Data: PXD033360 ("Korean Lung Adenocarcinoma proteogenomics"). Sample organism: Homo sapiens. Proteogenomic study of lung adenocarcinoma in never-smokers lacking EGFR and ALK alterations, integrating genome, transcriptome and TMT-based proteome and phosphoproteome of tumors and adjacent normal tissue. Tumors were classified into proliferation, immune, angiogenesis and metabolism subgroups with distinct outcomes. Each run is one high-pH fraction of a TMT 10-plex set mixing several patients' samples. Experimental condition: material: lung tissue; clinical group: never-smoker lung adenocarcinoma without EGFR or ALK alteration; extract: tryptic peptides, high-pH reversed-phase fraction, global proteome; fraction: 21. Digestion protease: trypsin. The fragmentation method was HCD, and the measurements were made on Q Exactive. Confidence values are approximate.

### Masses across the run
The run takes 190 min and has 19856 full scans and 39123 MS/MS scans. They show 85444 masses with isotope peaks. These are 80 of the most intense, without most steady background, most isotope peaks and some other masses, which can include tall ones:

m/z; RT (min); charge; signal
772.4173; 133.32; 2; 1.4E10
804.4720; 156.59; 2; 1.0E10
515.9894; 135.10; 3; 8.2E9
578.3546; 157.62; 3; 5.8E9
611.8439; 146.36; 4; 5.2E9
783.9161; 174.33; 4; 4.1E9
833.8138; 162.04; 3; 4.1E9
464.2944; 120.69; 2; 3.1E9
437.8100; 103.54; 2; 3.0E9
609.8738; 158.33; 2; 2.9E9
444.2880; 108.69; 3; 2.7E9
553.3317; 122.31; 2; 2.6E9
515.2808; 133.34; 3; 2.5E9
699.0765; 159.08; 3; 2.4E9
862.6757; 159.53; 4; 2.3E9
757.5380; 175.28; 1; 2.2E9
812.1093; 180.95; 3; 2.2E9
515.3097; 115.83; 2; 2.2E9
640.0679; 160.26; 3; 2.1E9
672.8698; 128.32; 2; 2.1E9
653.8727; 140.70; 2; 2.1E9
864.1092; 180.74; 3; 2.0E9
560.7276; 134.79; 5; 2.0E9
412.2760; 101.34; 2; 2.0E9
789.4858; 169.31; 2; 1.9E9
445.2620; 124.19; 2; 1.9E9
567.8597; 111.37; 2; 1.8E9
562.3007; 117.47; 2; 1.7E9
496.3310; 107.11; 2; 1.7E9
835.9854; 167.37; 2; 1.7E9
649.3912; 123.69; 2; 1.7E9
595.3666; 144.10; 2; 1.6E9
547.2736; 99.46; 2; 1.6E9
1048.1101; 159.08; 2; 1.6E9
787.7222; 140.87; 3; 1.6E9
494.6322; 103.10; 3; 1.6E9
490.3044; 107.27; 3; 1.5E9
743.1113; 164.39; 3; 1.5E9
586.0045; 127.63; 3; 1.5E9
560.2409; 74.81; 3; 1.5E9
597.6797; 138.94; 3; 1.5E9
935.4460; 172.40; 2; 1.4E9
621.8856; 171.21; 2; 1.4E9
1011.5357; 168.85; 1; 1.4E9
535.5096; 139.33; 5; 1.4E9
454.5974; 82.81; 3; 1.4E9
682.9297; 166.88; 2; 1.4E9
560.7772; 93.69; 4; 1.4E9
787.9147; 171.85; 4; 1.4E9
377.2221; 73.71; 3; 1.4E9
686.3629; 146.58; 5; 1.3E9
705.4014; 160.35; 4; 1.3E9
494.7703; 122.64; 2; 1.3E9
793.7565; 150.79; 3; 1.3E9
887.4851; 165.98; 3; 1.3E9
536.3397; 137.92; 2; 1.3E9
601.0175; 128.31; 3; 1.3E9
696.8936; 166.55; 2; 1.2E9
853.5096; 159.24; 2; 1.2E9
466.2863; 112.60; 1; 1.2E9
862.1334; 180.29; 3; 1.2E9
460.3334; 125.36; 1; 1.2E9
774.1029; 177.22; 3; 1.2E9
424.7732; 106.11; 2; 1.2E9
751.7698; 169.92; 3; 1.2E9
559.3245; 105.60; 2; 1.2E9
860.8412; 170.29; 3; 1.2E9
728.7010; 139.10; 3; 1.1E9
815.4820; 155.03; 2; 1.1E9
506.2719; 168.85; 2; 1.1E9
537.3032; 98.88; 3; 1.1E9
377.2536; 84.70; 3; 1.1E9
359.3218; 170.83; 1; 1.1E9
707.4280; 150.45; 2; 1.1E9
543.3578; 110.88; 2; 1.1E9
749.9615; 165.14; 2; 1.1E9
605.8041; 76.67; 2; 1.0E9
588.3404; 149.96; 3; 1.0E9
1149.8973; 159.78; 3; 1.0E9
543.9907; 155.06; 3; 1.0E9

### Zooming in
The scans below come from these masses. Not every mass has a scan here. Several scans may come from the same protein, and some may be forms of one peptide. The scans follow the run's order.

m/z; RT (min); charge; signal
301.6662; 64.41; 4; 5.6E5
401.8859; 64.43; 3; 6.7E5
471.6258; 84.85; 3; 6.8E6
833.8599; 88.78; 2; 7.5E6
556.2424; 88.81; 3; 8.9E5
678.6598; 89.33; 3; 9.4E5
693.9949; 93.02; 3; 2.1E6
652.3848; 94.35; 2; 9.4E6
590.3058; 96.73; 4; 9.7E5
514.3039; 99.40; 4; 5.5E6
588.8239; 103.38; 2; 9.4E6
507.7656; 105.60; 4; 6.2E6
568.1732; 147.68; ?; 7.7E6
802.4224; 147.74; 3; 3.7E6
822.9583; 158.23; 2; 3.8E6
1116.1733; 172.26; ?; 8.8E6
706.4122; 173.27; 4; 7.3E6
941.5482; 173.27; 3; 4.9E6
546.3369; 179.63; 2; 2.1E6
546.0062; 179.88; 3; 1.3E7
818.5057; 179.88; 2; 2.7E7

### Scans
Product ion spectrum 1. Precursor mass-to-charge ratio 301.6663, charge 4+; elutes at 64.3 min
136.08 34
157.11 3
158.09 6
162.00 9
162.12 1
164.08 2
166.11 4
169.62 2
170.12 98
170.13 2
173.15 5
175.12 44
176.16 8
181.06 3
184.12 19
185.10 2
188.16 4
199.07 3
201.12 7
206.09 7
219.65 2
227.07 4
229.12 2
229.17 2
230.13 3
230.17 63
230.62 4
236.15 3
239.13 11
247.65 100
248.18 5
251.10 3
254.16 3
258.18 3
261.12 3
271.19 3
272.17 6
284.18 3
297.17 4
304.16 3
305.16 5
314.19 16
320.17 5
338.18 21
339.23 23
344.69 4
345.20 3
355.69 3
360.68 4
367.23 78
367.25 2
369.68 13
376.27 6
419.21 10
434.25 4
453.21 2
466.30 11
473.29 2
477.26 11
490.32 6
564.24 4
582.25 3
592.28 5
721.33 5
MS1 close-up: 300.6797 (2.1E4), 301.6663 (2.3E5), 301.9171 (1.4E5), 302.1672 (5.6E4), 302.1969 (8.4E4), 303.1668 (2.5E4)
Fragment annotation: 175.12 (y_1 +R), 166.11 (y_2^2 +R), 247.65 (y_3^2 +Y), 305.16 (y_4^2 +D), 369.68 (y_5^2 +E), 419.21 (y_6^2 +V), 367.23 (b_1 +[TMT6plex]-H), 184.12 (b_1^2), 466.30 (b_2 +V), 355.69 (b_4^2 +ED), 157.11 (y_1-18), 158.09 (y_1-17), 314.19 (y_2-17), 477.26 (y_3-17), 239.13 (y_3-17^2), 592.28 (y_4-17), 721.33 (y_5-17), 360.68 (y_5-18^2), 339.23 (a_1), 297.17 (precursor-18^4), 201.12 (internal VE-28), 229.12 (internal VE), 320.17 (internal YR), 564.24 (internal EDYR), 136.08 (imm. Y), 230.17 (cleaved tag)
Shortlist:
  [TMT6plex]-HVEDYRR (confident, 99%)

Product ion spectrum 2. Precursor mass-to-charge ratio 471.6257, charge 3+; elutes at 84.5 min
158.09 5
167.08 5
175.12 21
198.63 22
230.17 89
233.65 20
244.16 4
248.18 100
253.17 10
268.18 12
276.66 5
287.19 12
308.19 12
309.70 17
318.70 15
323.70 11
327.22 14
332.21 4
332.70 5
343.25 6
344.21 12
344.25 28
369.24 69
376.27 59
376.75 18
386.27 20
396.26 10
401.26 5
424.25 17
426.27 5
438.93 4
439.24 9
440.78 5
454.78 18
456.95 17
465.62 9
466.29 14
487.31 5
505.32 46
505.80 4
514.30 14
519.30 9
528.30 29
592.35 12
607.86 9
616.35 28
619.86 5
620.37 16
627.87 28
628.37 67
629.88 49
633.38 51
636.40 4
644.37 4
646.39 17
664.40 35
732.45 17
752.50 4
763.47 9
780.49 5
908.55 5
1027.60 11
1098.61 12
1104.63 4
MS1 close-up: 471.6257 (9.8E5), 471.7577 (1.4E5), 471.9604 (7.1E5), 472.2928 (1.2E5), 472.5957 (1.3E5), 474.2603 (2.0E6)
Fragment annotation: 376.27 (y_1 +K[TMT6plex]), 505.32 (y_2 +E), 633.38 (y_3 +Q), 732.45 (y_4 +V), 1027.60 (y_7 +PPT), 514.30 (y_7^2), 386.27 (b_1 +[TMT6plex]-R), 780.49 (b_5), 908.55 (b_6 +Q), 454.78 (b_6^2), 519.30 (b_7^2 +E), 487.31 (y_2-18), 244.16 (y_2-18^2), 616.35 (y_3-17), 308.19 (y_3-18^2), 233.65 (b_2-17^2), 664.40 (b_4-17), 332.21 (b_4-18^2), 332.70 (b_4-17^2), 763.47 (b_5-17), 752.50 (a_5), 465.62 (precursor-18^3), 230.17 (cleaved tag)
Shortlist:
  [TMT6plex]-RPPTVQEK[TMT6plex] (confident, 99%)

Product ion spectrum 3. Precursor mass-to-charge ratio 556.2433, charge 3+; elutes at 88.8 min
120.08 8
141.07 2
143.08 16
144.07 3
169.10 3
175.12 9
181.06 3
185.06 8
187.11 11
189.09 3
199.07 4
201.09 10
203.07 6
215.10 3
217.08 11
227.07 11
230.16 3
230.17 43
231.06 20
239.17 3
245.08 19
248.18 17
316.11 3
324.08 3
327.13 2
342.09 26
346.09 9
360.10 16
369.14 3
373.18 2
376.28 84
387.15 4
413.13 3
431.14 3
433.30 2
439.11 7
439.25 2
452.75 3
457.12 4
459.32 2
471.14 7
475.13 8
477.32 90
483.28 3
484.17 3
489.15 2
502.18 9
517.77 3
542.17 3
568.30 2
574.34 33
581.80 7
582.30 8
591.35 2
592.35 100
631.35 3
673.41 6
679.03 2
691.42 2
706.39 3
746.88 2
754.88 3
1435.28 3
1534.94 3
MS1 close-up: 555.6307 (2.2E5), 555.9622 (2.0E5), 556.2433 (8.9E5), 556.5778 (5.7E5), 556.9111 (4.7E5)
Fragment annotation: 376.28 (y_1 +K[TMT6plex]), 477.32 (y_2 +T), 239.17 (y_2^2), 592.35 (y_3 +D), 691.42 (y_4 +V), 143.08 (b_2 +AA), 387.15 (b_4 +ED), 502.18 (b_5 +D), 459.32 (y_2-18), 230.16 (y_2-18^2), 574.34 (y_3-18), 673.41 (y_4-18), 369.14 (b_4-18), 484.17 (b_5-18), 187.11 (internal DV-28), 189.09 (internal DT-28), 199.07 (internal DT-18), 201.09 (internal AE), 203.07 (internal DD-28), 215.10 (internal DV), 217.08 (internal DT), 227.07 (internal ED-18), 231.06 (internal DD), 245.08 (internal ED), 316.11 (internal AED), 342.09 (internal EDD-18), 346.09 (internal DDD), 360.10 (internal EDD), 431.14 (internal AEDD), 475.13 (internal DDED), 489.15 (internal EDDE), 230.17 (cleaved tag)
Shortlist:
  AAEDDEDDDVDTK[TMT6plex] (confident, 99%)

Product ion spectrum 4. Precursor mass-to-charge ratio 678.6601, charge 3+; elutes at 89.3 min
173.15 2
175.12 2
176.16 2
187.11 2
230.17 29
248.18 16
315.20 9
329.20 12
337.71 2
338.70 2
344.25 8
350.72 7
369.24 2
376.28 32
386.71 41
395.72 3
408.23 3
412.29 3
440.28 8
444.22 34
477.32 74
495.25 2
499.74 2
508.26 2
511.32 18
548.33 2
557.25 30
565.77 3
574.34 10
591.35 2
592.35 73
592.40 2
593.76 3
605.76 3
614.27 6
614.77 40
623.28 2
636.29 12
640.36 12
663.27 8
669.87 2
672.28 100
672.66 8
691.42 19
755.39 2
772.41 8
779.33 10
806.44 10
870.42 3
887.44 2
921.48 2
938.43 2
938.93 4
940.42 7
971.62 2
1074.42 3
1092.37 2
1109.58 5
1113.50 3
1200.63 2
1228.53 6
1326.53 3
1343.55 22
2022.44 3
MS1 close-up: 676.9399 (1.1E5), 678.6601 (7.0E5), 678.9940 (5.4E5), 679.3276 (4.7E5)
Against scan 3, the neutral mass is about 367.25 Da heavier. Shared peaks include scan 3's y_1, y_2, y_3 and y_4.
Fragment annotation: 376.28 (y_1 +K[TMT6plex]), 477.32 (y_2 +T), 592.35 (y_3 +D), 691.42 (y_4 +V), 806.44 (y_5 +D), 921.48 (y_6 +D), 329.20 (b_4^2), 772.41 (b_5 +D), 386.71 (b_5^2), 887.44 (b_6 +D), 444.22 (b_6^2), 499.74 (b_7^2 +E[Dehydrated]), 1113.50 (b_8 +D), 557.25 (b_8^2), 1228.53 (b_9 +D), 614.77 (b_9^2), 1343.55 (b_10 +D), 672.28 (b_10^2), 779.33 (b_12^2 +VD), 574.34 (y_3-18), 440.28 (b_2-17), 511.32 (b_3-17), 640.36 (b_4-17), 755.39 (b_5-17), 870.42 (b_6-17), 605.76 (b_9-18^2), 1326.53 (b_10-17), 663.27 (b_10-18^2), 672.66 (precursor-18^3), 230.17 (cleaved tag)
Shortlist:
  [TMT6plex]-RAAEDDE[Dehydrated]DDDVDTK[TMT6plex] (likely, 70%)
  [TMT6plex]-RAAEDDED[Dehydrated]DDVDTK[TMT6plex] (unlikely, 15%)

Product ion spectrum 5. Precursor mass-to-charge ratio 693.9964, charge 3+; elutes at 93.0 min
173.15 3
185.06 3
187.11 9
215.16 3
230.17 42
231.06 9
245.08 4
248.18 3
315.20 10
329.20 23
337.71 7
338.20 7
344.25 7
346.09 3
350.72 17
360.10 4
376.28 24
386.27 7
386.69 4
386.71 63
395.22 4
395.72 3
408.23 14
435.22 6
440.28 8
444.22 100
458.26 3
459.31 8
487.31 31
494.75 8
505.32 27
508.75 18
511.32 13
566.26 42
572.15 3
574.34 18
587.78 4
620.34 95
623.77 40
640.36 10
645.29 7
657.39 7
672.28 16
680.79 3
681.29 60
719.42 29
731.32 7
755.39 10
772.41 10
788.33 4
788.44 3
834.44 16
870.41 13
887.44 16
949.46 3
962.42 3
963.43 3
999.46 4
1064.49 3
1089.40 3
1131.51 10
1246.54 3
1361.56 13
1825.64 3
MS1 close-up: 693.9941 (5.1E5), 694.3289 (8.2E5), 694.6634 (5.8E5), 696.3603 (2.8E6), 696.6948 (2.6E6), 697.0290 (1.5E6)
Fragment annotation: 376.28 (y_1 +K[TMT6plex]), 505.32 (y_2 +T[Formyl]), 620.34 (y_3 +D), 719.42 (y_4 +V), 834.44 (y_5 +D), 949.46 (y_6 +D), 1064.49 (y_7 +D), 386.27 (b_1 +[TMT6plex]-R), 657.39 (b_4 +AAE), 329.20 (b_4^2), 772.41 (b_5 +D), 386.71 (b_5^2), 887.44 (b_6 +D), 444.22 (b_6^2), 508.75 (b_7^2 +E), 1131.51 (b_8 +D), 566.26 (b_8^2), 1246.54 (b_9 +D), 623.77 (b_9^2), 1361.56 (b_10 +D), 681.29 (b_10^2), 788.33 (b_12^2 +VD), 487.31 (y_2-18), 440.28 (b_2-17), 511.32 (b_3-17), 640.36 (b_4-17), 755.39 (b_5-17), 870.41 (b_6-17), 435.22 (b_6-18^2), 999.46 (b_7-17), 672.28 (b_10-18^2), 231.06 (internal DD), 245.08 (internal ED), 346.09 (internal DDD), 360.10 (internal EDD), 230.17 (cleaved tag)
Shortlist:
  [TMT6plex]-RAAEDDEDDDVDT[Formyl]K[TMT6plex] (probable, 90%)

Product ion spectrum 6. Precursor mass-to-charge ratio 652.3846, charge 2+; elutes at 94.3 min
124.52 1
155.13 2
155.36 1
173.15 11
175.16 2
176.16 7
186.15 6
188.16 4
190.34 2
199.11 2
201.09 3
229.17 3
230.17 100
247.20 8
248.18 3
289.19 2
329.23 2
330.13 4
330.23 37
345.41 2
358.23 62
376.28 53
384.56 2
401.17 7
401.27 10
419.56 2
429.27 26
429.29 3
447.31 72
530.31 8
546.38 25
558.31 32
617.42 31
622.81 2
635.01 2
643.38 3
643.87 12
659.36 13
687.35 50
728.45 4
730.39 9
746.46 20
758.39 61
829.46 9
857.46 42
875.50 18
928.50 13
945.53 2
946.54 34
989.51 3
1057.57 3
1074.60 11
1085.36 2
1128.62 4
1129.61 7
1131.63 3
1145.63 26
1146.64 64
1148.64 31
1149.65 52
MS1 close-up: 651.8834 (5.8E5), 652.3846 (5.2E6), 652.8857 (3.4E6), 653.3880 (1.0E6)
Fragment annotation: 376.28 (y_1 +K[TMT6plex]), 447.31 (y_2 +A), 546.38 (y_3 +V), 617.42 (y_4 +A), 746.46 (y_5 +E), 875.50 (y_6 +E), 946.54 (y_7 +A), 358.23 (b_1 +[TMT6plex]-Q), 429.27 (b_2 +A), 558.31 (b_3 +E), 687.35 (b_4 +E), 758.39 (b_5 +A), 857.46 (b_6 +V), 928.50 (b_7 +A), 728.45 (y_5-18), 330.23 (a_1), 401.27 (a_2), 530.31 (a_3), 659.36 (a_4), 730.39 (a_5), 829.46 (a_6), 643.38 (precursor-18^2), 643.87 (precursor-17^2), 201.09 (internal AE), 330.13 (internal AEE), 401.17 (internal AEEA), 230.17 (cleaved tag)
Shortlist:
  [TMT6plex]-QAEEAVAK[TMT6plex] (confident, 99%)

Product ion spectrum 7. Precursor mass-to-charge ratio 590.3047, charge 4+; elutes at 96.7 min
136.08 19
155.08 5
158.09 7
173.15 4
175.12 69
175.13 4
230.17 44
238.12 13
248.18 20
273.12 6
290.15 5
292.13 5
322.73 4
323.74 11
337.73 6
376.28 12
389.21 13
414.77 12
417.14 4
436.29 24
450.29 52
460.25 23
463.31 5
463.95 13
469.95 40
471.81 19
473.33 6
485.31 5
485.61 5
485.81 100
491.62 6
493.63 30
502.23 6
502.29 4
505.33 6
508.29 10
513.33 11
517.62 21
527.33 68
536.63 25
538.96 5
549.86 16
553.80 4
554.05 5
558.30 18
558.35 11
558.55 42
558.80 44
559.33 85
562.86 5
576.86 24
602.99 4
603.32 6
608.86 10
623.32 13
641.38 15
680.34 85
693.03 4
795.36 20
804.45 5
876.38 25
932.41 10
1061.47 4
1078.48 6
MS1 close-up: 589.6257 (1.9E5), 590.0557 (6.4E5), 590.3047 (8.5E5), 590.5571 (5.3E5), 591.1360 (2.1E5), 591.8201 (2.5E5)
Fragment annotation: 175.12 (y_1 +R), 290.15 (y_2 +D), 389.21 (y_3 +V), 460.25 (y_4 +A), 623.32 (y_5 +Y), 680.34 (y_6 +G), 795.36 (y_7 +D), 337.73 (b_2^2 +[TMT6plex]-SK[TMT6plex]), 414.77 (b_4^2 +PG), 450.29 (b_5^2 +A), 485.81 (b_6^2 +A), 559.33 (b_7^2 +M[Oxidation]), 608.86 (b_8^2 +V), 158.09 (y_1-17), 273.12 (y_2-17), 1078.48 (y_10-64), 155.08 (internal PG), 292.13 (internal GYA), 136.08 (imm. Y), 230.17 (cleaved tag)
Shortlist:
  [TMT6plex]-SK[TMT6plex]PGAAM[Oxidation]VEM[Oxidation]ADGYAVDR (probable, 90%)

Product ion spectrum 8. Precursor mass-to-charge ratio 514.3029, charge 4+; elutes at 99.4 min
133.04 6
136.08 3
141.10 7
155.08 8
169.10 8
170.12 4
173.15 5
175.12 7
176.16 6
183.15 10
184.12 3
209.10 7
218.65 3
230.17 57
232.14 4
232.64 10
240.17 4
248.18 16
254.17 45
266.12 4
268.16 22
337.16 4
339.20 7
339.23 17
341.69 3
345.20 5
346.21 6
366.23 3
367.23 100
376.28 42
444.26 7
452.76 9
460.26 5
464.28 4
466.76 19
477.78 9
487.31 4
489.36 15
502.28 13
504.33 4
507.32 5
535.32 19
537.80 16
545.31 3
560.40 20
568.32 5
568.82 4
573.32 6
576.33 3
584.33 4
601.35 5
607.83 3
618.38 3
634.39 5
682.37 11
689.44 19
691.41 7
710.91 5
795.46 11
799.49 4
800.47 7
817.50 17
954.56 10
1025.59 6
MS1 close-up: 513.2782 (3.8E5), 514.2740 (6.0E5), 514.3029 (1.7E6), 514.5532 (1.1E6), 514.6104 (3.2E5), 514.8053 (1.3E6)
Fragment annotation: 376.28 (y_1 +K[TMT6plex]), 489.36 (y_2 +L), 560.40 (y_3 +A), 689.44 (y_4 +E), 817.50 (y_5 +Q), 954.56 (y_6 +H), 477.78 (y_6^2), 1025.59 (y_7 +A), 710.91 (y_11^2), 367.23 (b_1 +[TMT6plex]-H), 184.12 (b_1^2), 464.28 (b_2 +P), 232.64 (b_2^2), 535.32 (b_3 +A), 268.16 (b_3^2), 634.39 (b_4 +V), 691.41 (b_5 +G), 346.21 (b_5^2), 799.49 (y_5-18), 800.47 (y_5-17), 568.32 (y_8-18^2), 568.82 (y_8-17^2), 339.23 (a_1), 507.32 (a_3), 141.10 (internal PA-28), 155.08 (internal GP), 169.10 (internal PA), 209.10 (internal AH), 266.12 (internal HQ), 337.16 (internal QAH), 339.20 (internal PIQ), 230.17 (cleaved tag)
Shortlist:
  [TMT6plex]-HPAVGPIQAHQEALK[TMT6plex] (confident, 99%)

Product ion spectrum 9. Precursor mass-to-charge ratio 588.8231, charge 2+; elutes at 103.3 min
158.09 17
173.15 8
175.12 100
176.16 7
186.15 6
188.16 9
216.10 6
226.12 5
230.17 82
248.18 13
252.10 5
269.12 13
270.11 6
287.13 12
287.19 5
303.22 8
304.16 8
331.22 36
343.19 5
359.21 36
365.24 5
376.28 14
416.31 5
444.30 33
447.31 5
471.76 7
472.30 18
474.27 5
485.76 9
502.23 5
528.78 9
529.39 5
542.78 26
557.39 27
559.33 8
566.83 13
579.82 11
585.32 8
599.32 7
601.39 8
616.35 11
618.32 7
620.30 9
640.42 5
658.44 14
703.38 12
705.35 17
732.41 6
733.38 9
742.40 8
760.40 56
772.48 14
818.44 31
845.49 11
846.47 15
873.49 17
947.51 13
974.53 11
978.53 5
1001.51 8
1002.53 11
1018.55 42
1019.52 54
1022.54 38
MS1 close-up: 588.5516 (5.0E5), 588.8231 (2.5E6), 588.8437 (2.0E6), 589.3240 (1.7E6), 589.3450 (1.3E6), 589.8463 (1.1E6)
Fragment annotation: 175.12 (y_1 +R), 304.16 (y_2 +E), 474.27 (y_4 +GL), 618.32 (y_6 +GS), 705.35 (y_7 +S), 818.44 (y_8 +L), 359.21 (b_1 +[TMT6plex]-E), 472.30 (b_2 +L), 559.33 (b_3 +S), 616.35 (b_4 +G), 703.38 (b_5 +S), 760.40 (b_6 +G), 873.49 (b_7 +L), 1002.53 (b_8 +E), 158.09 (y_1-17), 287.13 (y_2-17), 742.40 (b_6-18), 331.22 (a_1), 444.30 (a_2), 732.41 (a_6), 845.49 (a_7), 579.82 (precursor-18^2), 230.17 (cleaved tag)
Shortlist:
  [TMT6plex]-ELSGSGLER (confident, 99%)

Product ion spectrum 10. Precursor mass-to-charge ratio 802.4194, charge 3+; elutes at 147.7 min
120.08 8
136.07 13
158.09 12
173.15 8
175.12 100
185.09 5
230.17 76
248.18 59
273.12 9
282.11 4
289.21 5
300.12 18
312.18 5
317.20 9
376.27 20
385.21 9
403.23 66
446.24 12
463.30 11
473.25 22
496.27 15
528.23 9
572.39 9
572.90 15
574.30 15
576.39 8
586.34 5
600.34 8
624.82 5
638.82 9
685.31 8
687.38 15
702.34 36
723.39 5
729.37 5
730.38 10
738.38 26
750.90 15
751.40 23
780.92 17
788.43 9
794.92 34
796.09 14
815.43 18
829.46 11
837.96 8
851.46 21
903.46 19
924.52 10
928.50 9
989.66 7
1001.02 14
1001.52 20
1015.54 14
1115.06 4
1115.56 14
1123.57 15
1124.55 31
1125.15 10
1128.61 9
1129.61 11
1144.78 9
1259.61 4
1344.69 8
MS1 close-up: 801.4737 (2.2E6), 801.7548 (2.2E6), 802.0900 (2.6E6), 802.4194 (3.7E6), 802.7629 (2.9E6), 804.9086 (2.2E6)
Fragment annotation: 175.12 (y_1 +R), 403.23 (y_3 +ID), 702.34 (y_6 +PSD), 815.43 (y_7 +L), 928.50 (y_8 +L), 1015.54 (y_9 +S), 1128.61 (y_10 +I), 1344.69 (y_12 +SE), 750.90 (y_13^2 +R), 317.20 (b_1 +[TMT6plex]-S), 446.24 (b_2 +E), 574.30 (b_3 +Q), 687.38 (b_4 +L), 788.43 (b_5 +T), 903.46 (b_6 +D), 738.38 (b_11^2), 794.92 (b_12^2 +L), 851.46 (b_13^2 +L), 1001.02 (b_16^2 +PSD), 1115.06 (b_18^2 +ID), 158.09 (y_1-17), 273.12 (y_2-17), 685.31 (y_6-17), 729.37 (b_11-18^2), 289.21 (a_1), 796.09 (precursor-17^3), 185.09 (internal PS), 282.11 (internal PSD-18), 300.12 (internal PSD), 528.23 (internal PSDID), 230.17 (cleaved tag), 751.40 (y_13^2 iso1), 1001.52 (b_16^2 iso1), 1115.56 (b_18^2 iso1), 1129.61 (y_10 iso1)
Shortlist:
  [TMT6plex]-SEQLTDRSEISLLPSDIDR isolated at M+2 (probable, 90%)

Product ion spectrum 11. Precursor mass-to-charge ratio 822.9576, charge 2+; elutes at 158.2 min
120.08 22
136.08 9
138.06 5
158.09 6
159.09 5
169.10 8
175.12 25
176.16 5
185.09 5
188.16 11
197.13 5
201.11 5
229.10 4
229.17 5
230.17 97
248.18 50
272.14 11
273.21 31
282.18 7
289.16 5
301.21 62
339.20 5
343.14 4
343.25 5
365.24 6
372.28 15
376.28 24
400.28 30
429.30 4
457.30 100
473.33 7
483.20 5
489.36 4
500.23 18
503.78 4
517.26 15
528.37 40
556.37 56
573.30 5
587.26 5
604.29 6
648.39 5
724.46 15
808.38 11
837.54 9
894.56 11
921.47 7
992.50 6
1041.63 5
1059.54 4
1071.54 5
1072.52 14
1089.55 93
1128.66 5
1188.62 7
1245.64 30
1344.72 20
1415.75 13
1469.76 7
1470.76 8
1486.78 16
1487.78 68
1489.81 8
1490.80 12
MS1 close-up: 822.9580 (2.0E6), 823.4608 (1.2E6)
Fragment annotation: 175.12 (y_1 +R), 289.16 (y_2 +N), 517.26 (y_4 +PM), 604.29 (y_5 +S), 808.38 (y_7 +GF), 921.47 (y_8 +L), 992.50 (y_9 +A), 1089.55 (y_10 +P), 1188.62 (y_11 +V), 1245.64 (y_12 +G), 1344.72 (y_13 +V), 301.21 (b_1 +[TMT6plex]-A), 400.28 (b_2 +V), 457.30 (b_3 +G), 556.37 (b_4 +V), 724.46 (b_6 +PA), 837.54 (b_7 +L), 894.56 (b_8 +G), 1041.63 (b_9 +F), 1128.66 (b_10 +S), 158.09 (y_1-17), 272.14 (y_2-17), 500.23 (y_4-17), 587.26 (y_5-17), 1071.54 (y_10-18), 1072.52 (y_10-17), 273.21 (a_1), 372.28 (a_2), 429.30 (a_3), 528.37 (a_4), 169.10 (internal PA), 185.09 (internal SP), 197.13 (internal VP), 201.11 (internal PM-28), 229.10 (internal PM), 282.18 (internal PAL), 339.20 (internal PALG), 343.14 (internal PMN), 573.30 (internal PALGFS), 120.08 (imm. F), 230.17 (cleaved tag)
Shortlist:
  [TMT6plex]-AVGVPALGFSPMNR (confident, 99%)

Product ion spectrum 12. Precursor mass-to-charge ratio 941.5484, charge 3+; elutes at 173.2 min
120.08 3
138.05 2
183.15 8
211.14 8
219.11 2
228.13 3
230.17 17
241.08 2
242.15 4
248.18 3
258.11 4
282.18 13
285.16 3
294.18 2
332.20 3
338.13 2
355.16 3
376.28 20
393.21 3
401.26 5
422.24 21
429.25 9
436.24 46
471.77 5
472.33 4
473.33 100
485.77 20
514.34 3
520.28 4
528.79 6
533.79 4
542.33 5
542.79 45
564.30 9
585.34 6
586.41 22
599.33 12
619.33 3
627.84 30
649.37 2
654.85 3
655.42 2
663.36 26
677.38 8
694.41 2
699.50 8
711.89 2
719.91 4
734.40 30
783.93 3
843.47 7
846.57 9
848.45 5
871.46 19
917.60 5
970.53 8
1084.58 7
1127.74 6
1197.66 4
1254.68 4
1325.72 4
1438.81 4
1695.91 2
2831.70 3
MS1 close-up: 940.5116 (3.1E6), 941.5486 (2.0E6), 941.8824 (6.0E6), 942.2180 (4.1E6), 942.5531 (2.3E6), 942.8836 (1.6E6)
Fragment annotation: 376.28 (y_1 +K[TMT6plex]), 473.33 (y_2 +P), 586.41 (y_3 +L), 699.50 (y_4 +I), 846.57 (y_5 +F), 917.60 (y_6 +A), 1127.74 (y_8 +PL), 564.30 (b_3 +[TMT6plex]-YGN), 677.38 (b_4 +L), 734.40 (b_5 +G), 871.46 (b_6 +H), 436.24 (b_6^2), 970.53 (b_7 +V), 485.77 (b_7^2), 1084.58 (b_8 +N), 542.79 (b_8^2), 1197.66 (b_9 +I), 599.33 (b_9^2), 1254.68 (b_10 +G), 627.84 (b_10^2), 1325.72 (b_11 +A), 663.36 (b_11^2), 1438.81 (b_12 +I), 719.91 (b_12^2), 783.93 (b_13^2 +Q), 1695.91 (b_14 +E), 848.45 (b_14^2), 533.79 (b_8-18^2), 619.33 (b_10-17^2), 654.85 (b_11-17^2), 843.47 (a_6), 183.15 (internal PL-28), 211.14 (internal PL), 219.11 (internal AF), 228.13 (internal NL), 242.15 (internal IQ), 258.11 (internal QE), 282.18 (internal PLA), 285.16 (internal GNL), 332.20 (internal LAF), 355.16 (internal QEP), 429.25 (internal PLAF), 542.33 (internal PLAFI), 655.42 (internal PLAFIL), 120.08 (imm. F), 230.17 (cleaved tag)
Shortlist:
  [TMT6plex]-YGNLGHVNIGAIQEPLAFILPK[TMT6plex] (confident, 99%)

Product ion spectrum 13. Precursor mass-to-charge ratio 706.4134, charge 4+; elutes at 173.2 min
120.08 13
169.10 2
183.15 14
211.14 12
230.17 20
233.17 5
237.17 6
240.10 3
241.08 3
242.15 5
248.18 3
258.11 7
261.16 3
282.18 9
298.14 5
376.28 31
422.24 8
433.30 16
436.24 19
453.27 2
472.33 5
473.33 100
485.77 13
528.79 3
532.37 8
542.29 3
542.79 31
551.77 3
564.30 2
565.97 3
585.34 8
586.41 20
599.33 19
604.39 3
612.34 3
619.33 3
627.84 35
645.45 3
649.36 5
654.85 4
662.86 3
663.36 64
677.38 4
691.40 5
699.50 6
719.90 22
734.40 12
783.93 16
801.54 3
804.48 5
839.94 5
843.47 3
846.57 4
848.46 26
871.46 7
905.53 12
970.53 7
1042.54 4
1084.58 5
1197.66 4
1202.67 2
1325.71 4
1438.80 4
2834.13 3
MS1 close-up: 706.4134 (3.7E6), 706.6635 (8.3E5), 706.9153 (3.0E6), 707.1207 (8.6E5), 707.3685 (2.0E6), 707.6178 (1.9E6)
Same neutral mass as scan 12, in a different charge state and at about the same time. Shared peaks include scan 12's b_12^2, b_13^2, b_14^2, y_1, y_2, y_3, y_4 and y_5.
Fragment annotation: 376.28 (y_1 +K[TMT6plex]), 473.33 (y_2 +P), 237.17 (y_2^2), 586.41 (y_3 +L), 699.50 (y_4 +I), 846.57 (y_5 +F), 564.30 (b_3 +[TMT6plex]-YGN), 677.38 (b_4 +L), 734.40 (b_5 +G), 871.46 (b_6 +H), 436.24 (b_6^2), 970.53 (b_7 +V), 485.77 (b_7^2), 1084.58 (b_8 +N), 542.79 (b_8^2), 1197.66 (b_9 +I), 599.33 (b_9^2), 627.84 (b_10^2 +G), 1325.71 (b_11 +A), 663.36 (b_11^2), 1438.80 (b_12 +I), 719.90 (b_12^2), 783.93 (b_13^2 +Q), 848.46 (b_14^2 +E), 804.48 (y_13-18^2), 619.33 (b_10-17^2), 654.85 (b_11-17^2), 839.94 (b_14-17^2), 843.47 (a_6), 183.15 (internal PL-28), 211.14 (internal PL), 233.17 (internal FI-28), 240.10 (internal QE-18), 242.15 (internal IQ), 258.11 (internal QE), 261.16 (internal FI), 282.18 (internal PLA), 120.08 (imm. F), 230.17 (cleaved tag)
Shortlist:
  [TMT6plex]-YGNLGHVNIGAIQEPLAFILPK[TMT6plex] (confident, 99%)

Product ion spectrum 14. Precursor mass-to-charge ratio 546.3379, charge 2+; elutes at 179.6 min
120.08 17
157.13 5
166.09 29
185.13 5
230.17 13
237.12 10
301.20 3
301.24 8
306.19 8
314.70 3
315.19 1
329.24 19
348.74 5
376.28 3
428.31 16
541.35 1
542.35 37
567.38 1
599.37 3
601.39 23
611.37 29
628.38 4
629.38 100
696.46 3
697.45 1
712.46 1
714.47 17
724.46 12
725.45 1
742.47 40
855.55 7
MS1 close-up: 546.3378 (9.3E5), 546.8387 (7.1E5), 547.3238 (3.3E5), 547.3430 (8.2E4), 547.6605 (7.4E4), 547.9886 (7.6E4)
Fragment annotation: 166.09 (y_1 +F), 237.12 (y_2 +A), 329.24 (b_1 +[TMT6plex]-V), 428.31 (b_2 +V), 542.35 (b_3 +N), 629.38 (b_4 +S), 742.47 (b_5 +I), 855.55 (b_6 +L), 611.37 (b_4-18), 724.46 (b_5-18), 301.24 (a_1), 601.39 (a_4), 714.47 (a_5), 157.13 (internal LA-28), 185.13 (internal LA), 120.08 (imm. F), 230.17 (cleaved tag)
Shortlist:
  [TMT6plex]-VVNSILAF (confident, 99%)

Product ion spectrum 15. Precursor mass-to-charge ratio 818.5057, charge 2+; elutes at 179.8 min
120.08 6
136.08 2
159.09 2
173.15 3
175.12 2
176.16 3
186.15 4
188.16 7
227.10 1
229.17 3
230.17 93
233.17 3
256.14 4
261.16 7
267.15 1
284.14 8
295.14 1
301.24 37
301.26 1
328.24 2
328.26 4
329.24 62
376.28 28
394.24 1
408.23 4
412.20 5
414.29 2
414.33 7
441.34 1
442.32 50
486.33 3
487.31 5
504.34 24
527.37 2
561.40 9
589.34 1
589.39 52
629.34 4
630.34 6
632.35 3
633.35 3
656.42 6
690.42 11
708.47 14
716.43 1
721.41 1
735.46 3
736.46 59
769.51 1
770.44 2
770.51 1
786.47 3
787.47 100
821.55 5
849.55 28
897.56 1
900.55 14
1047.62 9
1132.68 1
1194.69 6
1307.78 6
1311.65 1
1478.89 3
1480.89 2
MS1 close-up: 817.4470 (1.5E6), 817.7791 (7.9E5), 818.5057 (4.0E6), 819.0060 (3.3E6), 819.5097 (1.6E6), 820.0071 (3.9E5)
Fragment annotation: 376.28 (y_1 +K[TMT6plex]), 504.34 (y_2 +Q), 690.42 (y_3 +W), 787.47 (y_4 +P), 394.24 (y_4^2), 900.55 (y_5 +L), 1047.62 (y_6 +F), 1194.69 (y_7 +F), 1307.78 (y_8 +I), 329.24 (b_1 +[TMT6plex]-V), 442.32 (b_2 +I), 589.39 (b_3 +F), 736.46 (b_4 +F), 849.55 (b_5 +L), 1132.68 (b_7 +PW), 486.33 (y_2-18), 487.31 (y_2-17), 770.44 (y_4-17), 301.24 (a_1), 414.33 (a_2), 561.40 (a_3), 708.47 (a_4), 821.55 (a_5), 233.17 (internal IF-28), 256.14 (internal PW-28), 261.16 (internal IF), 267.15 (internal FF-28), 284.14 (internal PW), 295.14 (internal FF), 408.23 (internal IFF), 412.20 (internal PWQ), 120.08 (imm. F), 159.09 (imm. W), 230.17 (cleaved tag)
Shortlist:
  [TMT6plex]-VIFFLPWQK[TMT6plex] (confident, 99%)

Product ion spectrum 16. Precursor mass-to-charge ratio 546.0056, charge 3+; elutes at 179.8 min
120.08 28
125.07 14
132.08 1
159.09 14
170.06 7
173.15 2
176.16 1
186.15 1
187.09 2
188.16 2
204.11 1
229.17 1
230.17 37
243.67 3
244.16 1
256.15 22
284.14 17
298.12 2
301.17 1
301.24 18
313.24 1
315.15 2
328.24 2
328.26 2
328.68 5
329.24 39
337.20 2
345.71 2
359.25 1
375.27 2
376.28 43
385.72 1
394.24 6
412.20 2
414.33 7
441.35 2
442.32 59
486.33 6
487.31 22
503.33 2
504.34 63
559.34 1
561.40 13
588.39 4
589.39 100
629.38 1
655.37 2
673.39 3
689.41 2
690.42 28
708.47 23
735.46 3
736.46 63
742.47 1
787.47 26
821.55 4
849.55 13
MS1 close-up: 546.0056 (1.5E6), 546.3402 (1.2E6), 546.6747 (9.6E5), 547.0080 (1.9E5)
The same neutral mass as scan 15, in a different charge state and at about the same time. Shared peaks include scan 15's b_3, b_4, b_5, y_1, y_2, y_3, y_4 and y_4^2.
Fragment annotation: 376.28 (y_1 +K[TMT6plex]), 504.34 (y_2 +Q), 690.42 (y_3 +W), 345.71 (y_3^2), 787.47 (y_4 +P), 394.24 (y_4^2), 329.24 (b_1 +[TMT6plex]-V), 442.32 (b_2 +I), 589.39 (b_3 +F), 736.46 (b_4 +F), 849.55 (b_5 +L), 359.25 (y_1-17), 486.33 (y_2-18), 487.31 (y_2-17), 244.16 (y_2-17^2), 673.39 (y_3-17), 337.20 (y_3-17^2), 385.72 (y_4-17^2), 301.24 (a_1), 414.33 (a_2), 561.40 (a_3), 708.47 (a_4), 821.55 (a_5), 256.15 (internal PW-28), 284.14 (internal PW), 315.15 (internal WQ), 412.20 (internal PWQ), 120.08 (imm. F), 159.09 (imm. W), 230.17 (cleaved tag)
Shortlist:
  [TMT6plex]-VIFFLPWQK[TMT6plex] (confident, 99%)

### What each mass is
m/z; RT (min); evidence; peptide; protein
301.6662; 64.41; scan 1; [TMT6plex]-HVEDYRR; EVPL (or a close relative)
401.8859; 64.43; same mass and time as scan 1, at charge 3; [TMT6plex]-HVEDYRR; EVPL (or a close relative)
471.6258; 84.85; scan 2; [TMT6plex]-RPPTVQEK[TMT6plex]; EVPL
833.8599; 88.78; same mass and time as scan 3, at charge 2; AAEDDEDDDVDTK[TMT6plex]; PTMA
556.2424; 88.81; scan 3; AAEDDEDDDVDTK[TMT6plex]; PTMA
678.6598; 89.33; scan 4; [TMT6plex]-RAAEDDE[Dehydrated]DDDVDTK[TMT6plex] (site uncertain); PTMA
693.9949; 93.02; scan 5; [TMT6plex]-RAAEDDEDDDVDT[Formyl]K[TMT6plex]; PTMA
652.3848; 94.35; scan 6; [TMT6plex]-QAEEAVAK[TMT6plex]; EVPL
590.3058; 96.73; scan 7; [TMT6plex]-SK[TMT6plex]PGAAM[Oxidation]VEM[Oxidation]ADGYAVDR; HNRNPL
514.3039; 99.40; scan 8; [TMT6plex]-HPAVGPIQAHQEALK[TMT6plex]; EVPL (or a close relative)
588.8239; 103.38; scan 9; [TMT6plex]-ELSGSGLER; COG8
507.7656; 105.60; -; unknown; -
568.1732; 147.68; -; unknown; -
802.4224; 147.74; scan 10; [TMT6plex]-SEQLTDRSEISLLPSDIDR isolated at M+2; GPD2
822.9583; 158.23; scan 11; [TMT6plex]-AVGVPALGFSPMNR; ACY1
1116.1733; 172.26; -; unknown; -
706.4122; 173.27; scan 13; [TMT6plex]-YGNLGHVNIGAIQEPLAFILPK[TMT6plex]; COG8
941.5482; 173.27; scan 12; [TMT6plex]-YGNLGHVNIGAIQEPLAFILPK[TMT6plex]; COG8
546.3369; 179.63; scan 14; [TMT6plex]-VVNSILAF; ACY1
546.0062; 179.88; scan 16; [TMT6plex]-VIFFLPWQK[TMT6plex]; GPD2
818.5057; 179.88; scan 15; [TMT6plex]-VIFFLPWQK[TMT6plex]; GPD2

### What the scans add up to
- Scans 1, 2, 6 and 8: 4 peptides of Envoplakin (EVPL, Q92817). These scans cover residues 298-312, 331-337, 1108-1115 and 1452-1459 of its 2033 residues. 2 of the peptides could also come from a close relative.
- Scans 3, 4 and 5: 2 peptides of Prothymosin alpha (PTMA, P06454). These scans cover residues 90-103 of its 111 residues.
- Scans 9, 12 and 13: 2 peptides of Conserved oligomeric Golgi complex subunit 8 (COG8, Q96MW5). These scans cover residues 52-60 and 537-558 of its 612 residues.
- Scans 10, 15 and 16: 2 peptides of Glycerol-3-phosphate dehydrogenase, mitochondrial (GPD2, P43304). These scans cover residues 340-348 and 609-627 of its 727 residues.
- Scans 11 and 14: 2 peptides of Aminoacylase-1 (ACY1, Q03154). These scans cover residues 222-229 and 354-367 of its 408 residues.